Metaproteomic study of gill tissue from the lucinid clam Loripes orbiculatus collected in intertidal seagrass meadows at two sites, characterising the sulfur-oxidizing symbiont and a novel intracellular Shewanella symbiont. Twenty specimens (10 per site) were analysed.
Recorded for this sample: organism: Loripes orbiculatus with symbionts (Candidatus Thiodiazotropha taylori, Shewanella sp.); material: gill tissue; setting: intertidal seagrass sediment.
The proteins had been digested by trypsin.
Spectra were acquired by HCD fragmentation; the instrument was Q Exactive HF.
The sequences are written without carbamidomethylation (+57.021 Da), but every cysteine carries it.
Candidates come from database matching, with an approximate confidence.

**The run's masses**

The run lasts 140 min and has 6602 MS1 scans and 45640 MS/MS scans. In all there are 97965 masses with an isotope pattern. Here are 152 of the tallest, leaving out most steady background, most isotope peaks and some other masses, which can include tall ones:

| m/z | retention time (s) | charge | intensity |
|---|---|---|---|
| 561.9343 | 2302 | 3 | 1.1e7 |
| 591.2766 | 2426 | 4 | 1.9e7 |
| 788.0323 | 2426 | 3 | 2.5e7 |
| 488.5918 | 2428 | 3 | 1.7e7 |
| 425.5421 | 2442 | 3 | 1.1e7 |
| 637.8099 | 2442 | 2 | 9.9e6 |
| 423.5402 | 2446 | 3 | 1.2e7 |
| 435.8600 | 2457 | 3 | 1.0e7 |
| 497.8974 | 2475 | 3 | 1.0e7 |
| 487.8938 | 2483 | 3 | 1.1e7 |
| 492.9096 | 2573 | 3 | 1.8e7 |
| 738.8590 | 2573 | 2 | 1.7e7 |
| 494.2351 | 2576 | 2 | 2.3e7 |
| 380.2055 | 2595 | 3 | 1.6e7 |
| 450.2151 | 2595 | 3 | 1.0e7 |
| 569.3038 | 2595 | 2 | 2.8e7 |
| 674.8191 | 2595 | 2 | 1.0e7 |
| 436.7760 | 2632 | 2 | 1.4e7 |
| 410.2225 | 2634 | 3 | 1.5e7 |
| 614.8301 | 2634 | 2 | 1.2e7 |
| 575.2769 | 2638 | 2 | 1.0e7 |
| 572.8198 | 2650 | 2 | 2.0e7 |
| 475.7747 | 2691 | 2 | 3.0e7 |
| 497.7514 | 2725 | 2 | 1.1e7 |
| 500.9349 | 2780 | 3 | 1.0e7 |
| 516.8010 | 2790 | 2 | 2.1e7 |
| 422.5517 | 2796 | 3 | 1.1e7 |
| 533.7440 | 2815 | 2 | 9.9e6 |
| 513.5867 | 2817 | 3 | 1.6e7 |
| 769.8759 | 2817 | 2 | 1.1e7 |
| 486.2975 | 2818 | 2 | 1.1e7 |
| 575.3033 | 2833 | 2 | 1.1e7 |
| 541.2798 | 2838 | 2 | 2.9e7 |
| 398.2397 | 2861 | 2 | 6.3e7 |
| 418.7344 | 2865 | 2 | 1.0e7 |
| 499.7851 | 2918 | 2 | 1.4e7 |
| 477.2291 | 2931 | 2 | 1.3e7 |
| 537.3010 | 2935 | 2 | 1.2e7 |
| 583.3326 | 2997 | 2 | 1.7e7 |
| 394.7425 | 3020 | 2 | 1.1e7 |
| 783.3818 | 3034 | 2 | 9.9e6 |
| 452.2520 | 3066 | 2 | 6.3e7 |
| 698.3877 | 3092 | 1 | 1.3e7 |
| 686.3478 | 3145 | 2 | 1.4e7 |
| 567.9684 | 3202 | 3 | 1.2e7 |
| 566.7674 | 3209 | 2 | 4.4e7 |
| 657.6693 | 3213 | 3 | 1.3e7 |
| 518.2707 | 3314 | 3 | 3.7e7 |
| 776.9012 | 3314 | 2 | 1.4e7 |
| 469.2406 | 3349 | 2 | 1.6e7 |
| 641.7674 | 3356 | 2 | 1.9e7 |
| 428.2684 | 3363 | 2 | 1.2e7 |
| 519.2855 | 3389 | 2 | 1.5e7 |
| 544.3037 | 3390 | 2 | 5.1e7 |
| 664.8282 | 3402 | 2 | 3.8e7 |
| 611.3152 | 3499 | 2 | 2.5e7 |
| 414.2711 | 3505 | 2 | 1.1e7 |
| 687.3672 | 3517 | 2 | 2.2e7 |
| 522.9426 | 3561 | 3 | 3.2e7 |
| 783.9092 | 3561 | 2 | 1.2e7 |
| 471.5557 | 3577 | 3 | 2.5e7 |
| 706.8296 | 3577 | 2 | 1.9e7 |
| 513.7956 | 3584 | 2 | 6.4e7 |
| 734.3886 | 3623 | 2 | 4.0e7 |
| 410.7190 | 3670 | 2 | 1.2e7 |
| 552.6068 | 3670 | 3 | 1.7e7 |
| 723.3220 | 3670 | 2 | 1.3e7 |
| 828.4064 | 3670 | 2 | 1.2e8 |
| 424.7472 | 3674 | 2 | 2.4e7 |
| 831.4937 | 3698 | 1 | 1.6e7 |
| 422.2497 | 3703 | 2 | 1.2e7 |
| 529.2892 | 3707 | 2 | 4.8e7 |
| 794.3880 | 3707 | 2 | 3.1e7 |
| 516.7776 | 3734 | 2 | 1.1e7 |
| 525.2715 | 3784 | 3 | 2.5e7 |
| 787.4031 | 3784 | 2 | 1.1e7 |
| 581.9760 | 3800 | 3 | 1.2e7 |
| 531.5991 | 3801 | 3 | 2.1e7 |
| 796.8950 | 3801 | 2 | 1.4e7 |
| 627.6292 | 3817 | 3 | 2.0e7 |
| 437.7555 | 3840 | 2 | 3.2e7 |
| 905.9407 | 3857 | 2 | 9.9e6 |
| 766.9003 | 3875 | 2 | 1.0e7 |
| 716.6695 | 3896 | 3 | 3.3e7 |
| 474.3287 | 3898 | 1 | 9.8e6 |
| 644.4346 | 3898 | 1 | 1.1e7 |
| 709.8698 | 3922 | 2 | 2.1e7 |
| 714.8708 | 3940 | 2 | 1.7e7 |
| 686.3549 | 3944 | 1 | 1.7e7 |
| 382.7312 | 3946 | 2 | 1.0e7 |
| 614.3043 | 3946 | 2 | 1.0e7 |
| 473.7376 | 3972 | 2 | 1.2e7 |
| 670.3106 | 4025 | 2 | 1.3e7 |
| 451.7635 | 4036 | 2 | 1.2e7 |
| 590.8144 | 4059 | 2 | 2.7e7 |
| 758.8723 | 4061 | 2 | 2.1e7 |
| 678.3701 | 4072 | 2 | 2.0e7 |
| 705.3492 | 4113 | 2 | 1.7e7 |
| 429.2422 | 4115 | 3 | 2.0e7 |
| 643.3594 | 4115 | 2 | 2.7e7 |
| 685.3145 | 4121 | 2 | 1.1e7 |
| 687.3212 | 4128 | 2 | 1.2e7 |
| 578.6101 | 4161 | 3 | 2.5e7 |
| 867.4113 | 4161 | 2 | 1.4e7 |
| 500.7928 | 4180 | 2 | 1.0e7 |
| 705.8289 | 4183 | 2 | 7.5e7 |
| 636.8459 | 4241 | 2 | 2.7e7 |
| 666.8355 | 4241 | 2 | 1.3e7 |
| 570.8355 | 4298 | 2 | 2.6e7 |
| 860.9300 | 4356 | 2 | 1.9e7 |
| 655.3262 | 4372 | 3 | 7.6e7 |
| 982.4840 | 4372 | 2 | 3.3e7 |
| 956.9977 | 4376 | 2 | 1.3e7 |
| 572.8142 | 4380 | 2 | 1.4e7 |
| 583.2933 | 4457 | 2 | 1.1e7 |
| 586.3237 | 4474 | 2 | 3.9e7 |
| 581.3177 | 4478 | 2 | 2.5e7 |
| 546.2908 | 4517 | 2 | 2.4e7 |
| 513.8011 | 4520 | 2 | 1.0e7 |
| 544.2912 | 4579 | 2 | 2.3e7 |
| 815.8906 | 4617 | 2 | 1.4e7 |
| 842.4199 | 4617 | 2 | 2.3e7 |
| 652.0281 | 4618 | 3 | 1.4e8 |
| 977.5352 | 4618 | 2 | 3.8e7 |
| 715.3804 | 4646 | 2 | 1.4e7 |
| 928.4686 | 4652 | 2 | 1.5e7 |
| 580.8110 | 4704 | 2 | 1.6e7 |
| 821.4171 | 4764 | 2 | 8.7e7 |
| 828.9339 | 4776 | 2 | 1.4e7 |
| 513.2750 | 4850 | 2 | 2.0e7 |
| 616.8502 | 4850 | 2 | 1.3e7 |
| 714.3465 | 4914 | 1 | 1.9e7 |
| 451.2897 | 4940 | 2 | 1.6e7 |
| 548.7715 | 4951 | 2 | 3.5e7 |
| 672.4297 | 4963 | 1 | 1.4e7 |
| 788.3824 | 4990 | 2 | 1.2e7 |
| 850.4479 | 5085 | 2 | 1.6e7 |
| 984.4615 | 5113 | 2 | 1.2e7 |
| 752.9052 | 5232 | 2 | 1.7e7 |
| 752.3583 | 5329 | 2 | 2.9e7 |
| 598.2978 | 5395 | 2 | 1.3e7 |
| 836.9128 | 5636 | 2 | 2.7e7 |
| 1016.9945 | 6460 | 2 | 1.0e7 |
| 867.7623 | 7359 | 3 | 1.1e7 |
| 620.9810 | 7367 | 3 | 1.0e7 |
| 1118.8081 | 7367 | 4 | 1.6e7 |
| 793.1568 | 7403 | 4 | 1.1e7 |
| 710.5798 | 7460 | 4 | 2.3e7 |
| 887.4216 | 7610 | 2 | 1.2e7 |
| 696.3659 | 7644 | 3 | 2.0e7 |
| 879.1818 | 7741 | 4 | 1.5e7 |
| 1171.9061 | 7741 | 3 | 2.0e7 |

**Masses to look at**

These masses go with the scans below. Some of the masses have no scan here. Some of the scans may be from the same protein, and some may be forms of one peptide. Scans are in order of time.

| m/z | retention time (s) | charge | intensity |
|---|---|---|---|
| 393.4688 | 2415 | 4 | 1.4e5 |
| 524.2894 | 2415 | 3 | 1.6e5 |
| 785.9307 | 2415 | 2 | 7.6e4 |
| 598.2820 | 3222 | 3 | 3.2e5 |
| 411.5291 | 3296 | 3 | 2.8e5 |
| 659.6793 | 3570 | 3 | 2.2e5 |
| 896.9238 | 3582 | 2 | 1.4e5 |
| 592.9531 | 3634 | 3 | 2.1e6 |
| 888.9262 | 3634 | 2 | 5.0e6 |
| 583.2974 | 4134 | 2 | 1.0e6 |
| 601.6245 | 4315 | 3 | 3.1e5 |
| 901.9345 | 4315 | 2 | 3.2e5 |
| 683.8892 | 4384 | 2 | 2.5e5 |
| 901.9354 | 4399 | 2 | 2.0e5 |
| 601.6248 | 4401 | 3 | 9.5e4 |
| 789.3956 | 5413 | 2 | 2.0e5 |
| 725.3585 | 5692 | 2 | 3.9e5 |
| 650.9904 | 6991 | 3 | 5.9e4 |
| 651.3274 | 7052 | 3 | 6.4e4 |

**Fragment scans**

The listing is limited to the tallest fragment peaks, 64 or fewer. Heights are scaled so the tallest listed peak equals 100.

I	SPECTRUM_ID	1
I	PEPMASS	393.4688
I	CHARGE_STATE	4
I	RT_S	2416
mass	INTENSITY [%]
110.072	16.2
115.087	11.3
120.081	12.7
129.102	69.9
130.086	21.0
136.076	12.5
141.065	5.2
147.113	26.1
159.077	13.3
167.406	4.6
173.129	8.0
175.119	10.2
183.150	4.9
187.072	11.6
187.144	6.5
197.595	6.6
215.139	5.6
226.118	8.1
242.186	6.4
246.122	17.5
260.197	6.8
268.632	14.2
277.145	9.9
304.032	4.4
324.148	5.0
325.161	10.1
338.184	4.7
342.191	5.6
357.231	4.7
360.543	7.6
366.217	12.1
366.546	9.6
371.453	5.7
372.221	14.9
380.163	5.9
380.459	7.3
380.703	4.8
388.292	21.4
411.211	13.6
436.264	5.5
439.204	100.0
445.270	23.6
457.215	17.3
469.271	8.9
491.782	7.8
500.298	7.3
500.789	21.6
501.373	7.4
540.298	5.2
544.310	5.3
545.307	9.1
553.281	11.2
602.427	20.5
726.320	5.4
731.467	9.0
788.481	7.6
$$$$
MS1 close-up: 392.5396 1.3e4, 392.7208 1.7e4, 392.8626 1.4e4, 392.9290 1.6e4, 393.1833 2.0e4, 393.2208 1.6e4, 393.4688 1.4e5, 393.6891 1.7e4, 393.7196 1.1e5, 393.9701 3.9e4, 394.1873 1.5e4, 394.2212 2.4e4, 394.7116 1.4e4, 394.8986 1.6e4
Assignment: EGRNPQTGETIKIK
Estimated probability: 99%
Source protein: HU family DNA-binding protein (JAZ07_18900, A0A9E4N6J7, Candidatus Thiodiazotropha)
Explained peaks:
147.113 → y1
260.197 → y2
388.292 → y3
501.373 → y4
602.427 → y5
731.467 → y6
788.481 → y7
445.270 → y8++
372.221 → y10+++
187.072 → b2
457.215 → b4
129.102 → y1-H2O
130.086 → y1-NH3
242.186 → y2-H2O
357.231 → y6-H2O++
436.264 → y8-H2O++
500.298 → y9-H2O++
500.789 → y9-NH3++
325.161 → b3-H2O
439.204 → b4-H2O
268.632 → b5-H2O++
159.077 → a2
187.144 → internal-TI-CO
215.139 → internal-TI
226.118 → internal-PQ

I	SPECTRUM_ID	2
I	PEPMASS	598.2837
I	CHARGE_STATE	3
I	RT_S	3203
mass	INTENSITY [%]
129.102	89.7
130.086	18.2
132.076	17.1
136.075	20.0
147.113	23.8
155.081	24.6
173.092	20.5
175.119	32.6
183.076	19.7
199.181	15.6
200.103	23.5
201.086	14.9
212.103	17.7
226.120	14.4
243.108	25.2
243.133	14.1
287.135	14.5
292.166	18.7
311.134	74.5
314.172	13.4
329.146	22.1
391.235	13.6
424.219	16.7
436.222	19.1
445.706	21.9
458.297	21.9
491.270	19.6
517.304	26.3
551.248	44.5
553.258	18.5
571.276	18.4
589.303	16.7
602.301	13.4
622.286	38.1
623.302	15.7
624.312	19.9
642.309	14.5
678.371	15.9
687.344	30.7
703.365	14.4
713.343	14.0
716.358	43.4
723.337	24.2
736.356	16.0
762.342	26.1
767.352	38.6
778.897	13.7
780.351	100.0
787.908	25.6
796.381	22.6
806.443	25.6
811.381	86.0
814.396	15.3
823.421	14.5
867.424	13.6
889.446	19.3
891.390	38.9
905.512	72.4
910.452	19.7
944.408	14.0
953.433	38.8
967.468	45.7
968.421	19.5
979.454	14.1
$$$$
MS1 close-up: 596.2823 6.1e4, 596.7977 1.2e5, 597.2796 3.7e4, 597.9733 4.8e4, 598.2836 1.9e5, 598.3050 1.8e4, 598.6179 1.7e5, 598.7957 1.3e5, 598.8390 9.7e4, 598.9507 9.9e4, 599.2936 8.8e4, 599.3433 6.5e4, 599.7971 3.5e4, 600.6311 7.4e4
Assignment: EAQLEAATAQGTADAAM(+15.99)K
Estimated probability: 99%
Source protein: Lpp/OprI family alanine-zipper lipoprotein (JAZ07_04105, A0A9E4K9U5, Candidatus Thiodiazotropha)
Explained peaks:
147.113 → y1
436.222 → y4
551.248 → y5
622.286 → y6
723.337 → y7
780.351 → y8
979.454 → y10
201.086 → b2
329.146 → b3
571.276 → b5
642.309 → b6
713.343 → b7
814.396 → b8
129.102 → y1-H2O
130.086 → y1-NH3
716.358 → y8-CH4SO
762.342 → y8-H2O
891.390 → y9-NH3
445.706 → y9-H2O++
183.076 → b2-H2O
311.134 → b3-H2O
424.219 → b4-H2O
553.258 → b5-H2O
796.381 → b8-H2O
867.424 → b9-H2O
173.092 → a2
287.135 → internal-QGT
314.172 → internal-LEA

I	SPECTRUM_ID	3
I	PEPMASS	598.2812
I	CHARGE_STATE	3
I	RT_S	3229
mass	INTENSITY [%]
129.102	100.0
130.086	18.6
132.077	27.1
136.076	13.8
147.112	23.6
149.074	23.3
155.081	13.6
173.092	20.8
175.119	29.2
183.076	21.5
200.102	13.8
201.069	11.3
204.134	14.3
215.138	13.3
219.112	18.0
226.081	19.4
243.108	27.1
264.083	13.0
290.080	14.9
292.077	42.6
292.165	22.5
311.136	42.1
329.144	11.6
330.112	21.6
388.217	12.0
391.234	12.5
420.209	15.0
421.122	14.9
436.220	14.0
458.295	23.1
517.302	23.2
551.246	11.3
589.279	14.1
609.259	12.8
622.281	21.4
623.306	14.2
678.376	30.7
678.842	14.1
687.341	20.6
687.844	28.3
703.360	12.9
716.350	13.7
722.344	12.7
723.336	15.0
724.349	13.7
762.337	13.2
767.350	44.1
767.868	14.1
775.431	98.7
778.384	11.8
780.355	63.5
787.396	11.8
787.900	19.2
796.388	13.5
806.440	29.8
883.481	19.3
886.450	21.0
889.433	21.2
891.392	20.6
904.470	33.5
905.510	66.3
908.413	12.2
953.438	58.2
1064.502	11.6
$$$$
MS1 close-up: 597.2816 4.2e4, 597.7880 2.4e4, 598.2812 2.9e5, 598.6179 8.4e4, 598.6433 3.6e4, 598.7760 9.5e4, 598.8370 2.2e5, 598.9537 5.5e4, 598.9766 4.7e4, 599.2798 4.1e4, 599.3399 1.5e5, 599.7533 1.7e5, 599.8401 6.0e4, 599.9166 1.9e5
Same precursor as scan 2 and at about the same time. Shared peaks include that scan's b3, y1, y4, y5, y6, y7 and y8.
Assignment: EAQLEAATAQGTADAAM(+15.99)K
Estimated probability: 90%
Source protein: Lpp/OprI family alanine-zipper lipoprotein (JAZ07_04105, A0A9E4K9U5, Candidatus Thiodiazotropha)
Explained peaks:
147.112 → y1
436.220 → y4
551.246 → y5
622.281 → y6
723.336 → y7
780.355 → y8
908.413 → y9
329.144 → b3
129.102 → y1-H2O
130.086 → y1-NH3
716.350 → y8-CH4SO
762.337 → y8-H2O
891.392 → y9-NH3
183.076 → b2-H2O
311.136 → b3-H2O
796.388 → b8-H2O
173.092 → a2

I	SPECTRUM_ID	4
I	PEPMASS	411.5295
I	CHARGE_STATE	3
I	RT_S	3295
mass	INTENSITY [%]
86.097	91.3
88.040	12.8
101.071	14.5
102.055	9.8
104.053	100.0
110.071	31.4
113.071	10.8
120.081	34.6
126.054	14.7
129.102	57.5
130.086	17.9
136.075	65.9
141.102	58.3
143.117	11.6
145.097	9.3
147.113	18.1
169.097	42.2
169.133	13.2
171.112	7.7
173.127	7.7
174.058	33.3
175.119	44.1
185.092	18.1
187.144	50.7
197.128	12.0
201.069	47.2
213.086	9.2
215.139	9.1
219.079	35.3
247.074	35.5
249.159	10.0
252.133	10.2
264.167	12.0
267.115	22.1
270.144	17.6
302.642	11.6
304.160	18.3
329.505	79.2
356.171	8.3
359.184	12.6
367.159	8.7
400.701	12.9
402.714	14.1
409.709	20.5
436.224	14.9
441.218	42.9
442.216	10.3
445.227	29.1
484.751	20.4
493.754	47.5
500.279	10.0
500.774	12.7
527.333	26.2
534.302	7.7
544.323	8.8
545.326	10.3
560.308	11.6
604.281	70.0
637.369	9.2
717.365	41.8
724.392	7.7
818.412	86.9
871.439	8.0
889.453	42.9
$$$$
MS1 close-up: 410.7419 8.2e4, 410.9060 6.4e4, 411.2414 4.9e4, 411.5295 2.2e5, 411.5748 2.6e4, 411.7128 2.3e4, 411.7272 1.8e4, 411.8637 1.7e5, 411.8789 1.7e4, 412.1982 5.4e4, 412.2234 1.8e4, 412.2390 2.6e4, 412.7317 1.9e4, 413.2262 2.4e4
Assignment: MDPATLYHER
Estimated probability: 99%
Source protein: C-type cytochrome (JAZ07_23835, A0A9E4N8A3, Candidatus Thiodiazotropha)
Explained peaks:
175.119 → y1
304.160 → y2
441.218 → y3
604.281 → y4
302.642 → y4++
717.365 → y5
359.184 → y5++
818.412 → y6
409.709 → y6++
889.453 → y7
445.227 → y7++
493.754 → y8++
329.505 → y8+++
247.074 → b2
400.701 → y6-H2O++
871.439 → y7-H2O
436.224 → y7-H2O++
484.751 → y8-H2O++
219.079 → a2
141.102 → internal-PA-CO
169.097 → internal-PA
185.092 → internal-DP-CO
187.144 → internal-TL-CO
197.128 → internal-TL-H2O
213.086 → internal-DP
215.139 → internal-TL
252.133 → internal-PAT-H2O
270.144 → internal-PAT
86.097 → L/I immonium
88.040 → D immonium
102.055 → E immonium
104.053 → M immonium
110.071 → H immonium
136.075 → Y immonium

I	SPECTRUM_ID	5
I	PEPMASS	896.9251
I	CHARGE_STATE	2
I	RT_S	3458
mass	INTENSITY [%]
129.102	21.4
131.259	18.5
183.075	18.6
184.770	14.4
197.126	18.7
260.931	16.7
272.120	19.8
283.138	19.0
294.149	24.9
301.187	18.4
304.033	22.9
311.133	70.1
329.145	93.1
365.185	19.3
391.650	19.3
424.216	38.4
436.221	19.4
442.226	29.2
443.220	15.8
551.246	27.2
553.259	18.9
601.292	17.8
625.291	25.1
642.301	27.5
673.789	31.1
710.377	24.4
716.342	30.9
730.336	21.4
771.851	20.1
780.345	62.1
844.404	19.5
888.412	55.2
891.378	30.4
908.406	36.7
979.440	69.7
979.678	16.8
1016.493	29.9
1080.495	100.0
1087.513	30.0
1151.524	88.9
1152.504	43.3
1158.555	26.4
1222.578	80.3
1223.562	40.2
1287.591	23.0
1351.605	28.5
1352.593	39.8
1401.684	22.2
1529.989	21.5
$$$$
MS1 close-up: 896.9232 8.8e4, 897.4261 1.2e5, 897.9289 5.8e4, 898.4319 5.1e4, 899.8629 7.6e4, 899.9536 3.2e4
Same neutral mass as scan 2, in a different charge state, but 4 min later. Recurring here: that scan's b3, b6, y4, y5, y8 and y10.
Assignment: EAQLEAATAQGTADAAM(+15.99)K
Estimated probability: 99%
Source protein: Lpp/OprI family alanine-zipper lipoprotein (JAZ07_04105, A0A9E4K9U5, Candidatus Thiodiazotropha)
Explained peaks:
294.149 → y2
365.185 → y3
436.221 → y4
551.246 → y5
780.345 → y8
908.406 → y9
979.440 → y10
1080.495 → y11
1151.524 → y12
1222.578 → y13
1351.605 → y14
329.145 → b3
442.226 → b4
642.301 → b6
129.102 → y1-H2O
301.187 → y3-CH4SO
844.404 → y9-CH4SO
891.378 → y9-NH3
1016.493 → y11-CH4SO
183.075 → b2-H2O
311.133 → b3-H2O
424.216 → b4-H2O
553.259 → b5-H2O
625.291 → b6-NH3
888.412 → prec-NH3++
272.120 → internal-EAA

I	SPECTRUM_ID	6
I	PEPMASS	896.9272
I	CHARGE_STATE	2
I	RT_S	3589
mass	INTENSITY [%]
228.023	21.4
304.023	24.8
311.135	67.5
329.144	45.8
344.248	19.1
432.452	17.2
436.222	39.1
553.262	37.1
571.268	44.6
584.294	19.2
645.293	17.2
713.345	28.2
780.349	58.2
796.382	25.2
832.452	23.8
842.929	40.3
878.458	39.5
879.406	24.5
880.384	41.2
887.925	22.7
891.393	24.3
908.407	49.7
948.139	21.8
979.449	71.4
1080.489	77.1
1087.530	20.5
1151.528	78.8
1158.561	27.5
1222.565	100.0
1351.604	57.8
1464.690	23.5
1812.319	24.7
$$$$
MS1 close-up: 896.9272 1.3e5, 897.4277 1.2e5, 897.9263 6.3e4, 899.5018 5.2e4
Same precursor as scan 5, but 2 min later. Recurring here: that scan's y4, y8, y9, y10, y11, y12, y13 and y14.
Assignment: EAQLEAATAQGTADAAM(+15.99)K
Estimated probability: 99%
Source protein: Lpp/OprI family alanine-zipper lipoprotein (JAZ07_04105, A0A9E4K9U5, Candidatus Thiodiazotropha)
Explained peaks:
436.222 → y4
780.349 → y8
908.407 → y9
979.449 → y10
1080.489 → y11
1151.528 → y12
1222.565 → y13
1351.604 → y14
1464.690 → y15
329.144 → b3
571.268 → b5
713.345 → b7
1087.530 → y12-CH4SO
1158.561 → y13-CH4SO
311.135 → b3-H2O
553.262 → b5-H2O
796.382 → b8-H2O

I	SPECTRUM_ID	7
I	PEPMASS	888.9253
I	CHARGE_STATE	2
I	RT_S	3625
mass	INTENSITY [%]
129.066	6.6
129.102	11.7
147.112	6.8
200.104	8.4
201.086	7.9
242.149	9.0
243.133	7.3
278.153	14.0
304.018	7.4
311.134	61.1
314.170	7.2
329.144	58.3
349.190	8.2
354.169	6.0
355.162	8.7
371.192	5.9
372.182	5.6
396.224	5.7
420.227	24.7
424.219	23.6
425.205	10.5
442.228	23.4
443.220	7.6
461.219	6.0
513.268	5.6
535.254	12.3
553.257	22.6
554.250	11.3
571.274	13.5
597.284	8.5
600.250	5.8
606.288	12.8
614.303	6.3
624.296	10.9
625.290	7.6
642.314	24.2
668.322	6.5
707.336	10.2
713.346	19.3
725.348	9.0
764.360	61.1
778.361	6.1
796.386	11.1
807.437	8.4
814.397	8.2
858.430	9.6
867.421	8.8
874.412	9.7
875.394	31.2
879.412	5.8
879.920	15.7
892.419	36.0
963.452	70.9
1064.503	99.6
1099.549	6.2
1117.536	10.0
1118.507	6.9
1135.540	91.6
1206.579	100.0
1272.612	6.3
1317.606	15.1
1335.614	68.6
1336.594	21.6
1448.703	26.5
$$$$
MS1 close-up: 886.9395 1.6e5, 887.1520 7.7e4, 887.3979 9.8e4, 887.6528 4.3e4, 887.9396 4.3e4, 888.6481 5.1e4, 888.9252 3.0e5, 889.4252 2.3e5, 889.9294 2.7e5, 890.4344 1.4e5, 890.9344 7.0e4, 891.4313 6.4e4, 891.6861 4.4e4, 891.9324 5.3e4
Against scan 3, this peptide measures about 15.99 Da lighter. The peaks in common include scan 3's b3 and y1. Moved by the same mass: scan 3's y4 to 420.227, y5 to 535.254, y6 to 606.288, y7 to 707.336, y8 to 764.360.
Assignment: EAQLEAATAQGTADAAMK
Estimated probability: 99%
Source protein: Lpp/OprI family alanine-zipper lipoprotein (JAZ07_04105, A0A9E4K9U5, Candidatus Thiodiazotropha)
Explained peaks:
147.112 → y1
278.153 → y2
349.190 → y3
420.227 → y4
535.254 → y5
606.288 → y6
707.336 → y7
764.360 → y8
892.419 → y9
963.452 → y10
1064.503 → y11
1135.540 → y12
1206.579 → y13
1335.614 → y14
1448.703 → y15
201.086 → b2
329.144 → b3
442.228 → b4
571.274 → b5
642.314 → b6
713.346 → b7
814.397 → b8
129.102 → y1-H2O
874.412 → y9-H2O
875.394 → y9-NH3
1117.536 → y12-H2O
1118.507 → y12-NH3
1317.606 → y14-H2O
311.134 → b3-H2O
424.219 → b4-H2O
425.205 → b4-NH3
553.257 → b5-H2O
554.250 → b5-NH3
624.296 → b6-H2O
796.386 → b8-H2O
867.421 → b9-H2O
879.920 → prec-H2O++
200.104 → internal-AQ
242.149 → internal-QL
243.133 → internal-LE
314.170 → internal-LEA
371.192 → internal-QLE

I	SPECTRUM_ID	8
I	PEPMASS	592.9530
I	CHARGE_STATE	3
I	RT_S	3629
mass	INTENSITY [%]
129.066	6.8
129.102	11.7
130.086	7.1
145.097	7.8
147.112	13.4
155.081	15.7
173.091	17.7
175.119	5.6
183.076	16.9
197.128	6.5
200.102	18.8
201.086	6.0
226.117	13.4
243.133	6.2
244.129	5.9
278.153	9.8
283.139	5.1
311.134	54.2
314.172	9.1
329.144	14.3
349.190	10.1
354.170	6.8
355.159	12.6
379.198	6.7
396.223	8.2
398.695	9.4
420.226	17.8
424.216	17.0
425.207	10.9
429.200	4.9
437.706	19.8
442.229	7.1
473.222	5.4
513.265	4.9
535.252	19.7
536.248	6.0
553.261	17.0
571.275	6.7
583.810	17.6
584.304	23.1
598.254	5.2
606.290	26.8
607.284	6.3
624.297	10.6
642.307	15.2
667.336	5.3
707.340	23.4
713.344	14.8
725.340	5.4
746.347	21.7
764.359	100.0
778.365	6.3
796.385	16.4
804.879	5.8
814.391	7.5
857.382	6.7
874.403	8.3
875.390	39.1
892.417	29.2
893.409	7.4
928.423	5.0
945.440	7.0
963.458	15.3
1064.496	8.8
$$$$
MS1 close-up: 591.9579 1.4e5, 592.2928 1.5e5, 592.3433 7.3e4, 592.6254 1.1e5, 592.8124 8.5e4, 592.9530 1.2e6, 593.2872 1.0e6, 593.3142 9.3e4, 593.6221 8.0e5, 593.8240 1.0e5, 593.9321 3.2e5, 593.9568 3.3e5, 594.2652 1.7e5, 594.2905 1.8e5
Same neutral mass as scan 7, in a different charge state and at about the same time. Shared peaks include scan 7's y4, y5, y6, y7, y8, y9, y10 and y11.
Assignment: EAQLEAATAQGTADAAMK
Estimated probability: 99%
Source protein: Lpp/OprI family alanine-zipper lipoprotein (JAZ07_04105, A0A9E4K9U5, Candidatus Thiodiazotropha)
Explained peaks:
147.112 → y1
278.153 → y2
349.190 → y3
420.226 → y4
535.252 → y5
606.290 → y6
707.340 → y7
354.170 → y7++
764.359 → y8
892.417 → y9
963.458 → y10
1064.496 → y11
201.086 → b2
329.144 → b3
442.229 → b4
571.275 → b5
642.307 → b6
713.344 → b7
814.391 → b8
129.102 → y1-H2O
130.086 → y1-NH3
746.347 → y8-H2O
874.403 → y9-H2O
875.390 → y9-NH3
437.706 → y9-H2O++
945.440 → y10-H2O
473.222 → y10-H2O++
183.076 → b2-H2O
311.134 → b3-H2O
424.216 → b4-H2O
553.261 → b5-H2O
624.297 → b6-H2O
796.385 → b8-H2O
173.091 → a2
200.102 → internal-AQ
226.117 → internal-AAT-H2O
243.133 → internal-LE
244.129 → internal-AAT
314.172 → internal-LEA

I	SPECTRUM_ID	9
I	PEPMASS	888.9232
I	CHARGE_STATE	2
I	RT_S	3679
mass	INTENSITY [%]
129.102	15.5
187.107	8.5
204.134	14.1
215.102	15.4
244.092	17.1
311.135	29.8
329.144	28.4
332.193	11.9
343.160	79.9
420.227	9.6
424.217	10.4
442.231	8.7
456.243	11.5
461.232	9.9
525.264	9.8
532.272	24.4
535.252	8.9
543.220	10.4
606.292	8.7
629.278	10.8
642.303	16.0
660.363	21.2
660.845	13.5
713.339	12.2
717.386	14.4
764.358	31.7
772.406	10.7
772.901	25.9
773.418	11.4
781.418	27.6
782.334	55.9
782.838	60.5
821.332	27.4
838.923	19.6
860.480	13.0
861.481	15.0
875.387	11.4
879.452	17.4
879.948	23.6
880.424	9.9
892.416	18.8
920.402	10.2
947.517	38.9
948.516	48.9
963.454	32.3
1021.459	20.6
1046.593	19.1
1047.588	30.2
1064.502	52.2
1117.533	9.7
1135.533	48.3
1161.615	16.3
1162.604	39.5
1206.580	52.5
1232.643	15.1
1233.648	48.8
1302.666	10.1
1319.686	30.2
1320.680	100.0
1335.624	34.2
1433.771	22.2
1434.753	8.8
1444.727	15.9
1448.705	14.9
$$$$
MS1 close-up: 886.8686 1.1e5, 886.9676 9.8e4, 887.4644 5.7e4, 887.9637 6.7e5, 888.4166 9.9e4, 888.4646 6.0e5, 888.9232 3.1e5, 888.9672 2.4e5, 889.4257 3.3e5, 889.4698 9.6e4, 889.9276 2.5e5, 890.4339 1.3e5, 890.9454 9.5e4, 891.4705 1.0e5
Same precursor as scan 7. Shared peaks include scan 7's y8, y9, y10, y11, y12, y13, y14 and y15.
Assignment: EAQLEAATAQGTADAAMK
Estimated probability: 99%
Source protein: Lpp/OprI family alanine-zipper lipoprotein (JAZ07_04105, A0A9E4K9U5, Candidatus Thiodiazotropha)
Explained peaks:
420.227 → y4
535.252 → y5
606.292 → y6
764.358 → y8
892.416 → y9
963.454 → y10
1064.502 → y11
1135.533 → y12
1206.580 → y13
1335.624 → y14
1448.705 → y15
329.144 → b3
442.231 → b4
642.303 → b6
713.339 → b7
129.102 → y1-H2O
875.387 → y9-NH3
1117.533 → y12-H2O
311.135 → b3-H2O
424.217 → b4-H2O

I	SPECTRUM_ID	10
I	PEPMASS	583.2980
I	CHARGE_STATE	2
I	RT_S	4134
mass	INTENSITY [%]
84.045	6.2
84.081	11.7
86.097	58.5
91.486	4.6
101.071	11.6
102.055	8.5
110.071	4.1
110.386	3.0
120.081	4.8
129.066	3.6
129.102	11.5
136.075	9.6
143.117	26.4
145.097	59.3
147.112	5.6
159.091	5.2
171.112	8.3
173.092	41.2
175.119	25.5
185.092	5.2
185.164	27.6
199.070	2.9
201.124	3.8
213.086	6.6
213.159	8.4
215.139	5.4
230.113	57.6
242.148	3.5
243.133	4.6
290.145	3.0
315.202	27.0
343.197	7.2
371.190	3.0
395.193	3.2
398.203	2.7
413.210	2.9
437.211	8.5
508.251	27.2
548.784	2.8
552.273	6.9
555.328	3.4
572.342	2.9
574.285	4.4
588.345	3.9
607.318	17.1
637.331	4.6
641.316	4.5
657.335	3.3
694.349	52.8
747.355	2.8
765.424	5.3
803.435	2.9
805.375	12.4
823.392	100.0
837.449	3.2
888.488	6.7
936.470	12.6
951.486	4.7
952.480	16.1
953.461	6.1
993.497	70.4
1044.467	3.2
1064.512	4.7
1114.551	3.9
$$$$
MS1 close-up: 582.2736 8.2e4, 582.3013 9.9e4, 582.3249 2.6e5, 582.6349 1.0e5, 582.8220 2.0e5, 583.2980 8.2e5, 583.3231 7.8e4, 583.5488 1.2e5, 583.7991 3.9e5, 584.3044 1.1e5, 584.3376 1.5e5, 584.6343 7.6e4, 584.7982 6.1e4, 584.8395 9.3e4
Assignment: TAGIESVAFDR
Estimated probability: 99%
Source protein: Large ribosomal subunit protein uL18 (rplR, A0A9E4P2E7, Candidatus Thiodiazotropha)
Explained peaks:
175.119 → y1
290.145 → y2
437.211 → y3
508.251 → y4
607.318 → y5
694.349 → y6
823.392 → y7
936.470 → y8
993.497 → y9
173.092 → b2
230.113 → b3
343.197 → b4
805.375 → y7-H2O
145.097 → a2
315.202 → a4
574.285 → prec-H2O++
101.071 → internal-AG-CO
129.066 → internal-AG
143.117 → internal-GI-CO
171.112 → internal-GI
215.139 → internal-IE-CO
242.148 → internal-AGI
243.133 → internal-IE
371.190 → internal-AGIE
84.045 → E-H2O immonium
86.097 → L/I immonium
102.055 → E immonium
120.081 → F immonium

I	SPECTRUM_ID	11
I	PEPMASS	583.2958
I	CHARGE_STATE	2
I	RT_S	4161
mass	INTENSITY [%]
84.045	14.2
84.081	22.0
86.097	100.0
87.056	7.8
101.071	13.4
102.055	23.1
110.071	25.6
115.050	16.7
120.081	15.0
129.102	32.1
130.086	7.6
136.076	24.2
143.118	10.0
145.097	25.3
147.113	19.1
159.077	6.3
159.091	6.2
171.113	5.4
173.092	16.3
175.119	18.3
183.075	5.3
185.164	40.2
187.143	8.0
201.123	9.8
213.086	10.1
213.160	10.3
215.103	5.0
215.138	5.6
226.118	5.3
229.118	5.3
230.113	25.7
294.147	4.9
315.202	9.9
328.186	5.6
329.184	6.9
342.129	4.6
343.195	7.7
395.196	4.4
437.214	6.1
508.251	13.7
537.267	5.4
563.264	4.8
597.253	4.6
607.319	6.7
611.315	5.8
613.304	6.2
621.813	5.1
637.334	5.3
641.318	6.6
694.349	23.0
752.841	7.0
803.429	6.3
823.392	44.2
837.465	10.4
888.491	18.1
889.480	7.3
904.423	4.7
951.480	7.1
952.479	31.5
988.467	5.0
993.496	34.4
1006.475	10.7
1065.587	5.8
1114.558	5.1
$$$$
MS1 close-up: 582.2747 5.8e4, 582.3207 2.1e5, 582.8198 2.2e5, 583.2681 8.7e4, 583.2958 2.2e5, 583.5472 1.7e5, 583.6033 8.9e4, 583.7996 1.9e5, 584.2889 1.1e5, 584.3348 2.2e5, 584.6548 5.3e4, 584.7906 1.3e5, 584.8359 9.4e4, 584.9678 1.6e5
The same precursor as scan 10 and at about the same time. Shared peaks include that scan's b4, y1, y3, y4, y5, y6, y7 and y9.
Assignment: TAGIESVAFDR
Estimated probability: 99%
Source protein: Large ribosomal subunit protein uL18 (rplR, A0A9E4P2E7, Candidatus Thiodiazotropha)
Explained peaks:
175.119 → y1
437.214 → y3
508.251 → y4
607.319 → y5
694.349 → y6
823.392 → y7
993.496 → y9
173.092 → b2
230.113 → b3
343.195 → b4
145.097 → a2
315.202 → a4
84.045 → E-H2O immonium
86.097 → L/I immonium
102.055 → E immonium
120.081 → F immonium

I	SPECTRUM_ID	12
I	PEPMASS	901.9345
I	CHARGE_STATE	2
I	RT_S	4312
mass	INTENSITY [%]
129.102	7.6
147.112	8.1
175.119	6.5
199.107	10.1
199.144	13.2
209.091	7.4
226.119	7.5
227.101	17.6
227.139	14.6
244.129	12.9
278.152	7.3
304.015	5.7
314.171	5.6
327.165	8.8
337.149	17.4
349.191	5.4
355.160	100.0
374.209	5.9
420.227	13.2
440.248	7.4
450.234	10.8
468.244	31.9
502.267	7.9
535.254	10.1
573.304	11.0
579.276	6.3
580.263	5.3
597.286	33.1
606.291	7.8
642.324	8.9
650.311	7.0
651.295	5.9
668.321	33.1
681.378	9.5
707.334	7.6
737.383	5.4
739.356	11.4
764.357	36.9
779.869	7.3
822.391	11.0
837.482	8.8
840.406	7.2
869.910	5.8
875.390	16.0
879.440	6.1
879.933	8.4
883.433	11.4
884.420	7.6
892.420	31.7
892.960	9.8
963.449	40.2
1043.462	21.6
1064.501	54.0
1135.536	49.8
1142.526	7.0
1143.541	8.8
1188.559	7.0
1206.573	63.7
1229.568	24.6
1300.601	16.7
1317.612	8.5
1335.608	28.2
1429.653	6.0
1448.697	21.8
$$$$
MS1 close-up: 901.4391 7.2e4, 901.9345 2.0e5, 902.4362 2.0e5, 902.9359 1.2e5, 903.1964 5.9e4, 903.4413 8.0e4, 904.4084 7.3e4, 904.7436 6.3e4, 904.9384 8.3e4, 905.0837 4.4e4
Against scan 8, this peptide measures about 26.02 Da heavier. Recurring here: scan 8's y4, y5, y6, y7, y8, y9, y10 and y11. Shifted by that mass: that scan's b2 to 227.101, b3 to 355.160, b4 to 468.244, b5 to 597.286, b6 to 668.321.
Assignment: (+26.02)-EAQLEAATAQGTADAAMK
Estimated probability: 80%
Source protein: Lpp/OprI family alanine-zipper lipoprotein (JAZ07_04105, A0A9E4K9U5, Candidatus Thiodiazotropha), if the peptide is right
Explained peaks:
147.112 → y1
278.152 → y2
349.191 → y3
420.227 → y4
535.254 → y5
606.291 → y6
707.334 → y7
764.357 → y8
892.420 → y9
963.449 → y10
1064.501 → y11
1135.536 → y12
1206.573 → y13
1335.608 → y14
1448.697 → y15
227.101 → b2
355.160 → b3
468.244 → b4
597.286 → b5
668.321 → b6
739.356 → b7
840.406 → b8
129.102 → y1-H2O
875.390 → y9-NH3
1188.559 → y13-H2O
1317.612 → y14-H2O
779.869 → y16-H2O++
209.091 → b2-H2O
337.149 → b3-H2O
450.234 → b4-H2O
579.276 → b5-H2O
580.263 → b5-NH3
650.311 → b6-H2O
651.295 → b6-NH3
822.391 → b8-H2O
199.107 → a2
327.165 → a3
440.248 → a4
226.119 → internal-AAT-H2O
244.129 → internal-AAT
314.171 → internal-LEA

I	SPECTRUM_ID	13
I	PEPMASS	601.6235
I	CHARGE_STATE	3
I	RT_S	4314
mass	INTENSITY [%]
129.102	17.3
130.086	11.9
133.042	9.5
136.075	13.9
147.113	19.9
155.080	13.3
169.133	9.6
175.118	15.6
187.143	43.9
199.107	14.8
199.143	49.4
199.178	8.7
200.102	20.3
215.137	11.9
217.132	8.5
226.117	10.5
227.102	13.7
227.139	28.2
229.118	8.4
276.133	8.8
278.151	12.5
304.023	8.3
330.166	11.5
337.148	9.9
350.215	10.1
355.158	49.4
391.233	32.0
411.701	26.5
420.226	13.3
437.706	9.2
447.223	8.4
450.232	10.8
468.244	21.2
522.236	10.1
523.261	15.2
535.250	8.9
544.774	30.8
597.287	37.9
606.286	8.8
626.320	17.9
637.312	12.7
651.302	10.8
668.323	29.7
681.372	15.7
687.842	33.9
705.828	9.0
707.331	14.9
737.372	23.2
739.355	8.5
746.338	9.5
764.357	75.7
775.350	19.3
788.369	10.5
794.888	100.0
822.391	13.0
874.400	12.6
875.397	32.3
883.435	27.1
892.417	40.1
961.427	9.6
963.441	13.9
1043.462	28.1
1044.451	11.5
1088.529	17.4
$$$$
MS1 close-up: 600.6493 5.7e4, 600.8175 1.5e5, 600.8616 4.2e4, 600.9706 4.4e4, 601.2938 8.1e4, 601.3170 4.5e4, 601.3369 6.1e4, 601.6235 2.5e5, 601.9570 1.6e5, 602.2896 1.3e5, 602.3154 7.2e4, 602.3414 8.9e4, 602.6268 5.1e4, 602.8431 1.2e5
Compared with scan 8, this peptide measures about 26.01 Da heavier. Recurring here: scan 8's y2, y4, y5, y6, y7, y8, y9 and y10. Shifted by that mass: that scan's b2 to 227.102, b3 to 355.158, b4 to 468.244, b5 to 597.287, b6 to 668.323.
Assignment: (+26.02)-EAQLEAATAQGTADAAMK
Estimated probability: 90%
Source protein: Lpp/OprI family alanine-zipper lipoprotein (JAZ07_04105, A0A9E4K9U5, Candidatus Thiodiazotropha)
Explained peaks:
147.113 → y1
278.151 → y2
420.226 → y4
535.250 → y5
606.286 → y6
707.331 → y7
764.357 → y8
892.417 → y9
963.441 → y10
227.102 → b2
355.158 → b3
468.244 → b4
597.287 → b5
668.323 → b6
739.355 → b7
129.102 → y1-H2O
130.086 → y1-NH3
746.338 → y8-H2O
874.400 → y9-H2O
875.397 → y9-NH3
437.706 → y9-H2O++
337.148 → b3-H2O
450.232 → b4-H2O
651.302 → b6-NH3
822.391 → b8-H2O
199.107 → a2

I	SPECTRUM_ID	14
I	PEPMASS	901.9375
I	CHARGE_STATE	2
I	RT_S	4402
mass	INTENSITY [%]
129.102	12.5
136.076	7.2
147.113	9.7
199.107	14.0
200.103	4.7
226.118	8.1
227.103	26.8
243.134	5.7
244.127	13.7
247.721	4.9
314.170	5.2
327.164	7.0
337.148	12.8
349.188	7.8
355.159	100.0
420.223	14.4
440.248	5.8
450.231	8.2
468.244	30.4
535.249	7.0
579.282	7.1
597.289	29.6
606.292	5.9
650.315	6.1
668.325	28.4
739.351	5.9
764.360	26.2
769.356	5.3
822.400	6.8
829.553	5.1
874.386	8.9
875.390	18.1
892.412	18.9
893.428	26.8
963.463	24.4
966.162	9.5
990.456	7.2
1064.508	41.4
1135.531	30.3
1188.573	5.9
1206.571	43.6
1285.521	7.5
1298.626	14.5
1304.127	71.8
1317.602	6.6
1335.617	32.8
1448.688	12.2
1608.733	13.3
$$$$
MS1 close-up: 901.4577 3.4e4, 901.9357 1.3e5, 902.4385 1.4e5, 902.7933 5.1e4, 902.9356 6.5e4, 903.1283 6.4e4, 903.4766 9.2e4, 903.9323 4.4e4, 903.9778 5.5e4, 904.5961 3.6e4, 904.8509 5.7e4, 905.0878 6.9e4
Same neutral mass as scan 13, at another charge. The peaks in common include scan 13's b7, y1, y4, y5, y6, y8, y9 and y10.
Assignment: (+26.02)-EAQLEAATAQGTADAAMK
Estimated probability: 85%
Source protein: Lpp/OprI family alanine-zipper lipoprotein (JAZ07_04105, A0A9E4K9U5, Candidatus Thiodiazotropha)
Explained peaks:
147.113 → y1
349.188 → y3
420.223 → y4
535.249 → y5
606.292 → y6
764.360 → y8
892.412 → y9
963.463 → y10
1064.508 → y11
1135.531 → y12
1206.571 → y13
1335.617 → y14
1448.688 → y15
227.103 → b2
355.159 → b3
468.244 → b4
597.289 → b5
668.325 → b6
739.351 → b7
129.102 → y1-H2O
875.390 → y9-NH3
1188.573 → y13-H2O
1317.602 → y14-H2O
337.148 → b3-H2O
450.231 → b4-H2O
579.282 → b5-H2O
650.315 → b6-H2O
822.400 → b8-H2O
199.107 → a2
327.164 → a3
440.248 → a4
893.428 → prec-NH3++
200.103 → internal-AQ
226.118 → internal-AAT-H2O
243.134 → internal-LE
244.127 → internal-AAT
314.170 → internal-LEA

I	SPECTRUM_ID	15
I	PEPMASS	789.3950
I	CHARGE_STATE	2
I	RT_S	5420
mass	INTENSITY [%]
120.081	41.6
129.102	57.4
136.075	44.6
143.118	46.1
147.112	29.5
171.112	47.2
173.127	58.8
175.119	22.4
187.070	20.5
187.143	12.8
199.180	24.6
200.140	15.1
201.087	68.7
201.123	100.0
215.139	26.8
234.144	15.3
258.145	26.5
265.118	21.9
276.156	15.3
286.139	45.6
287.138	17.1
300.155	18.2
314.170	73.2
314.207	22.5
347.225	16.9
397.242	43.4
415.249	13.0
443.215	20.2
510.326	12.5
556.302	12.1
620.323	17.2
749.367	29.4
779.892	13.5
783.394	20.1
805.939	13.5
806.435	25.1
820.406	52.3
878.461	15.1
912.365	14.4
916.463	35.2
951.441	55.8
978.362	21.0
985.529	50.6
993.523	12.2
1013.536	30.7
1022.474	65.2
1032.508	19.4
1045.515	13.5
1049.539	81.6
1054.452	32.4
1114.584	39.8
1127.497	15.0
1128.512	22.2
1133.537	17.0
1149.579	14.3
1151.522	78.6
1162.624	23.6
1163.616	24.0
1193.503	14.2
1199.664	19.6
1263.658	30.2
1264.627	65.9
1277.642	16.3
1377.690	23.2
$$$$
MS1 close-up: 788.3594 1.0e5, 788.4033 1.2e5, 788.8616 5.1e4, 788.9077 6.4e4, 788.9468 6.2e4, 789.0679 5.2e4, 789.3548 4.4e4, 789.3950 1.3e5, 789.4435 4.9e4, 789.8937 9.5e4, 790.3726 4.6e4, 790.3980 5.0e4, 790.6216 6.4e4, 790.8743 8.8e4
Assignment: AELIEAMAESADISK
Estimated probability: 90%
Source protein: HU family DNA-binding protein (JAZ07_18900, A0A9E4N6J7, Candidatus Thiodiazotropha)
Explained peaks:
147.112 → y1
234.144 → y2
347.225 → y3
620.323 → y6
749.367 → y7
820.406 → y8
951.441 → y9
1022.474 → y10
1151.522 → y11
1377.690 → y13
201.087 → b2
314.170 → b3
556.302 → b5
129.102 → y1-H2O
300.155 → internal-ADI

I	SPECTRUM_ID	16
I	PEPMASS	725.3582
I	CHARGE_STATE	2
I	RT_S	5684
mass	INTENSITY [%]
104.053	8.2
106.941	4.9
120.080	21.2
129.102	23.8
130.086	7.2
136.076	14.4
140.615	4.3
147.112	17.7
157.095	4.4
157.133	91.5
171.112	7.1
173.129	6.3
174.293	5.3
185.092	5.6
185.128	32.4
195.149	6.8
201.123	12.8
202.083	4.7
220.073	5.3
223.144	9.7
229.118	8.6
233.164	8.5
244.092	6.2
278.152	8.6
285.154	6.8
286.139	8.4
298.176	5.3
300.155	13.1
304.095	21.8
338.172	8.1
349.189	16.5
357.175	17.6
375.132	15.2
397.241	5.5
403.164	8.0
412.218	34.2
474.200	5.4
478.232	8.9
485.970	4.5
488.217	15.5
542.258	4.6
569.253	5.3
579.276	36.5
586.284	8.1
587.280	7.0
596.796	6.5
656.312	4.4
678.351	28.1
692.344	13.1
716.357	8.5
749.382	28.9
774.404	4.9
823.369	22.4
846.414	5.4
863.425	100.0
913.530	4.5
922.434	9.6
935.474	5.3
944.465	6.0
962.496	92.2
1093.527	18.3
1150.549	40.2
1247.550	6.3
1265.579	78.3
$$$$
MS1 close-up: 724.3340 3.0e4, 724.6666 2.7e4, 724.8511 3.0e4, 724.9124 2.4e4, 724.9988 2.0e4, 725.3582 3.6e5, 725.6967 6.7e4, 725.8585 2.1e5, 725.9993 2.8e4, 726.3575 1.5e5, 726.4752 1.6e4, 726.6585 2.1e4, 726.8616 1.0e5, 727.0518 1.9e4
Assignment: ALDGMVNAVTEAMK
Estimated probability: 99%
Source protein: HU family DNA-binding protein (JAZ07_18900, A0A9E4N6J7, Candidatus Thiodiazotropha)
Explained peaks:
147.112 → y1
278.152 → y2
349.189 → y3
478.232 → y4
579.276 → y5
678.351 → y6
749.382 → y7
863.425 → y8
962.496 → y9
1093.527 → y10
1150.549 → y11
1265.579 → y12
185.128 → b2
300.155 → b3
357.175 → b4
488.217 → b5
587.280 → b6
129.102 → y1-H2O
130.086 → y1-NH3
157.133 → a2
716.357 → prec-H2O++
171.112 → internal-AV
173.129 → internal-VT-CO
201.123 → internal-VT
229.118 → internal-LD
285.154 → internal-VNA
286.139 → internal-LDG
304.095 → internal-DGM
403.164 → internal-DGMV
104.053 → M immonium

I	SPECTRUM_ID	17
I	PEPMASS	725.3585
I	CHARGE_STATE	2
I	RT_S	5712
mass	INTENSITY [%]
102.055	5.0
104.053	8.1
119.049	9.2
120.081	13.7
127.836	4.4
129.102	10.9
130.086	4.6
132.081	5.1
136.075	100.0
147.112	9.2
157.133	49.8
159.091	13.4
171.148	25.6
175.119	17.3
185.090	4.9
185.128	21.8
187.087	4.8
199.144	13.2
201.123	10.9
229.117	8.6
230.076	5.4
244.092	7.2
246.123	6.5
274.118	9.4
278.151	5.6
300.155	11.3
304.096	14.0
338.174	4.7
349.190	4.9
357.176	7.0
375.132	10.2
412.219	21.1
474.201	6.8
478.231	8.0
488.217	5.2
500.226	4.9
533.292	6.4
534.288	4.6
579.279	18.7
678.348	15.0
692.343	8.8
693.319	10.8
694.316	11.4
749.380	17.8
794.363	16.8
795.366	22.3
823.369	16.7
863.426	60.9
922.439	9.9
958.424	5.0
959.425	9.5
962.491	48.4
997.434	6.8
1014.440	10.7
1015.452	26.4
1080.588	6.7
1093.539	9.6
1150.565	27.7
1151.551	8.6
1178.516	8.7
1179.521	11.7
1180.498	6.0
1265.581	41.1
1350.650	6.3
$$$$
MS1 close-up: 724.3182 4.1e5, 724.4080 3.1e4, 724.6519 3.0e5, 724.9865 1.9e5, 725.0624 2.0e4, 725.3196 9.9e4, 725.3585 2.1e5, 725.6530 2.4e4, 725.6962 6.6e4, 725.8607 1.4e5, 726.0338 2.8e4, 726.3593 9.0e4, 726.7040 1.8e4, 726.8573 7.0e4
Same precursor as scan 16 and at about the same time. The peaks in common include that scan's y5, y6, y7, y8, y9, y10, y11 and y12.
Assignment: ALDGMVNAVTEAMK
Estimated probability: 99%
Source protein: HU family DNA-binding protein (JAZ07_18900, A0A9E4N6J7, Candidatus Thiodiazotropha)
Explained peaks:
147.112 → y1
278.151 → y2
349.190 → y3
478.231 → y4
579.279 → y5
678.348 → y6
749.380 → y7
863.426 → y8
962.491 → y9
1093.539 → y10
1150.565 → y11
1265.581 → y12
185.128 → b2
300.155 → b3
357.176 → b4
488.217 → b5
129.102 → y1-H2O
130.086 → y1-NH3
157.133 → a2
201.123 → internal-VT
229.117 → internal-LD
304.096 → internal-DGM
102.055 → E immonium
104.053 → M immonium

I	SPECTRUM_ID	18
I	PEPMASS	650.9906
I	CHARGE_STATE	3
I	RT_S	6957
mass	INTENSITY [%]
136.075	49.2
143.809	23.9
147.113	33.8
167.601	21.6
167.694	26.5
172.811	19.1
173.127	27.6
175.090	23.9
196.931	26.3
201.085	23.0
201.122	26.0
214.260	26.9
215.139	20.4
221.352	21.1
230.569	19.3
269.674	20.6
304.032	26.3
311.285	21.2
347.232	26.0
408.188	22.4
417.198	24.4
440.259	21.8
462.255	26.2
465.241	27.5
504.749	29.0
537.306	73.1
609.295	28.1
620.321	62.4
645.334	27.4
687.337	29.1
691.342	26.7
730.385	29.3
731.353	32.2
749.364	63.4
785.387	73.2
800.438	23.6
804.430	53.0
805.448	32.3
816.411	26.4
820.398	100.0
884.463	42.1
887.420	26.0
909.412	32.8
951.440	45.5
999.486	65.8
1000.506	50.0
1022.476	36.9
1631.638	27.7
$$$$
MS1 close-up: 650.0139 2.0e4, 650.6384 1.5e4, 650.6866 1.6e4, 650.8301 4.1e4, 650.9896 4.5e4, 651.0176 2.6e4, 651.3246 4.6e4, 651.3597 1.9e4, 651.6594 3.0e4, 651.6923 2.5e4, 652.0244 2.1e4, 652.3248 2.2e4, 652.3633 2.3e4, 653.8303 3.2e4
Compared with scan 15, this peptide measures about 373.17 Da heavier. The peaks in common include scan 15's y1, y3, y6, y7, y8, y9 and y10. Moved by the same mass: that scan's b3 to 687.337 (b6 here).
Assignment: MNKAELIEAMAESADISK
Estimated probability: 99%
Source protein: HU family DNA-binding protein (JAZ07_18900, A0A9E4N6J7, Candidatus Thiodiazotropha)
Explained peaks:
147.113 → y1
347.232 → y3
462.255 → y4
620.321 → y6
749.364 → y7
820.398 → y8
951.440 → y9
1022.476 → y10
687.337 → b6
800.438 → b7
465.241 → b8++
1000.506 → b9
731.353 → y7-H2O

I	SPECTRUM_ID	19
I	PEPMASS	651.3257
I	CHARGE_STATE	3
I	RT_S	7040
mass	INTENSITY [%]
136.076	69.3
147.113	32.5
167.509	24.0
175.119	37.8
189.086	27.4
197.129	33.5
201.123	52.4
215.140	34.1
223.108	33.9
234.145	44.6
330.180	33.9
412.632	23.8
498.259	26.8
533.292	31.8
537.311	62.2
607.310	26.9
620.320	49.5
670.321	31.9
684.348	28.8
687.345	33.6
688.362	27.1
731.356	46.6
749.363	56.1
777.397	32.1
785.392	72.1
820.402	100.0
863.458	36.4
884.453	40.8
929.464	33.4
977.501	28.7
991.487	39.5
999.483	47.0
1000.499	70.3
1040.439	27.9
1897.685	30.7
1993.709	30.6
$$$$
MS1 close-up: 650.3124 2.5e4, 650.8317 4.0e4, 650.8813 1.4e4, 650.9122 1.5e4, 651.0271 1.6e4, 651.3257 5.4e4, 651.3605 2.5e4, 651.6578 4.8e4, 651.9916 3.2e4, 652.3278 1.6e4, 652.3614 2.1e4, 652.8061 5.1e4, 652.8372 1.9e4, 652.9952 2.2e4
Assignment: MNKAELIEAMAESADISK as its M+1 isotope
Estimated probability: 99%
Source protein: HU family DNA-binding protein (JAZ07_18900, A0A9E4N6J7, Candidatus Thiodiazotropha)
Explained peaks:
147.113 → y1
234.145 → y2
533.292 → y5
620.320 → y6
749.363 → y7
820.402 → y8
687.345 → b6
929.464 → b8
1000.499 → b9
731.356 → y7-H2O
670.321 → b6-NH3

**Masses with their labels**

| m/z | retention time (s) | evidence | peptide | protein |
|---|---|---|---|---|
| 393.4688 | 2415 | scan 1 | EGRNPQTGETIKIK | HU family DNA-binding protein (A0A9E4N6J7) |
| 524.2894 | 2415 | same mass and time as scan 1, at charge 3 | EGRNPQTGETIKIK | HU family DNA-binding protein (A0A9E4N6J7) |
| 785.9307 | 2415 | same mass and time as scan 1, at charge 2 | EGRNPQTGETIKIK | HU family DNA-binding protein (A0A9E4N6J7) |
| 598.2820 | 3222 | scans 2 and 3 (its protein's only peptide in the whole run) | EAQLEAATAQGTADAAM(+15.99)K | Lpp/OprI family alanine-zipper lipoprotein (A0A9E4K9U5) (rests on one peptide) |
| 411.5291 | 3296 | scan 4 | MDPATLYHER | C-type cytochrome (A0A9E4N8A3) |
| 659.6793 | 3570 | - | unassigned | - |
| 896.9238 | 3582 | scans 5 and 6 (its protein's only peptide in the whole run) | EAQLEAATAQGTADAAM(+15.99)K | Lpp/OprI family alanine-zipper lipoprotein (A0A9E4K9U5) (rests on one peptide) |
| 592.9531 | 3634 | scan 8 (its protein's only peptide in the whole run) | EAQLEAATAQGTADAAMK | Lpp/OprI family alanine-zipper lipoprotein (A0A9E4K9U5) (rests on one peptide) |
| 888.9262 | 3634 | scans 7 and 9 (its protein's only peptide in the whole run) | EAQLEAATAQGTADAAMK | Lpp/OprI family alanine-zipper lipoprotein (A0A9E4K9U5) (rests on one peptide) |
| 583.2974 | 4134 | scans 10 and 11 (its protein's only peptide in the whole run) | TAGIESVAFDR | rplR (rests on one peptide) |
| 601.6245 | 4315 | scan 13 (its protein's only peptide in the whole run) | (+26.02)-EAQLEAATAQGTADAAMK | Lpp/OprI family alanine-zipper lipoprotein (A0A9E4K9U5) (rests on one peptide) |
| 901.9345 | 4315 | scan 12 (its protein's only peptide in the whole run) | (+26.02)-EAQLEAATAQGTADAAMK (uncertain) | Lpp/OprI family alanine-zipper lipoprotein (A0A9E4K9U5), if the peptide is right (rests on one peptide) |
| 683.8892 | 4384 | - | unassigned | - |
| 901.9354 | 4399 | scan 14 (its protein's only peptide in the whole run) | (+26.02)-EAQLEAATAQGTADAAMK | Lpp/OprI family alanine-zipper lipoprotein (A0A9E4K9U5) (rests on one peptide) |
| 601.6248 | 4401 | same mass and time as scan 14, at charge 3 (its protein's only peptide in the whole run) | (+26.02)-EAQLEAATAQGTADAAMK | Lpp/OprI family alanine-zipper lipoprotein (A0A9E4K9U5) (rests on one peptide) |
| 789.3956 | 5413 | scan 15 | AELIEAMAESADISK | HU family DNA-binding protein (A0A9E4N6J7) |
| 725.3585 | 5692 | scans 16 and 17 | ALDGMVNAVTEAMK | HU family DNA-binding protein (A0A9E4N6J7) |
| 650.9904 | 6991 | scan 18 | MNKAELIEAMAESADISK | HU family DNA-binding protein (A0A9E4N6J7) |
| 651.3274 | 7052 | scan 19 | MNKAELIEAMAESADISK as its M+1 isotope | HU family DNA-binding protein (A0A9E4N6J7) |

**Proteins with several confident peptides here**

- Scans 1, 15, 16, 17, 18 and 19: 4 peptides of HU family DNA-binding protein (JAZ07_18900, A0A9E4N6J7, Candidatus Thiodiazotropha). These scans cover residues 1-18, 24-37 and 59-72 of its 90 residues.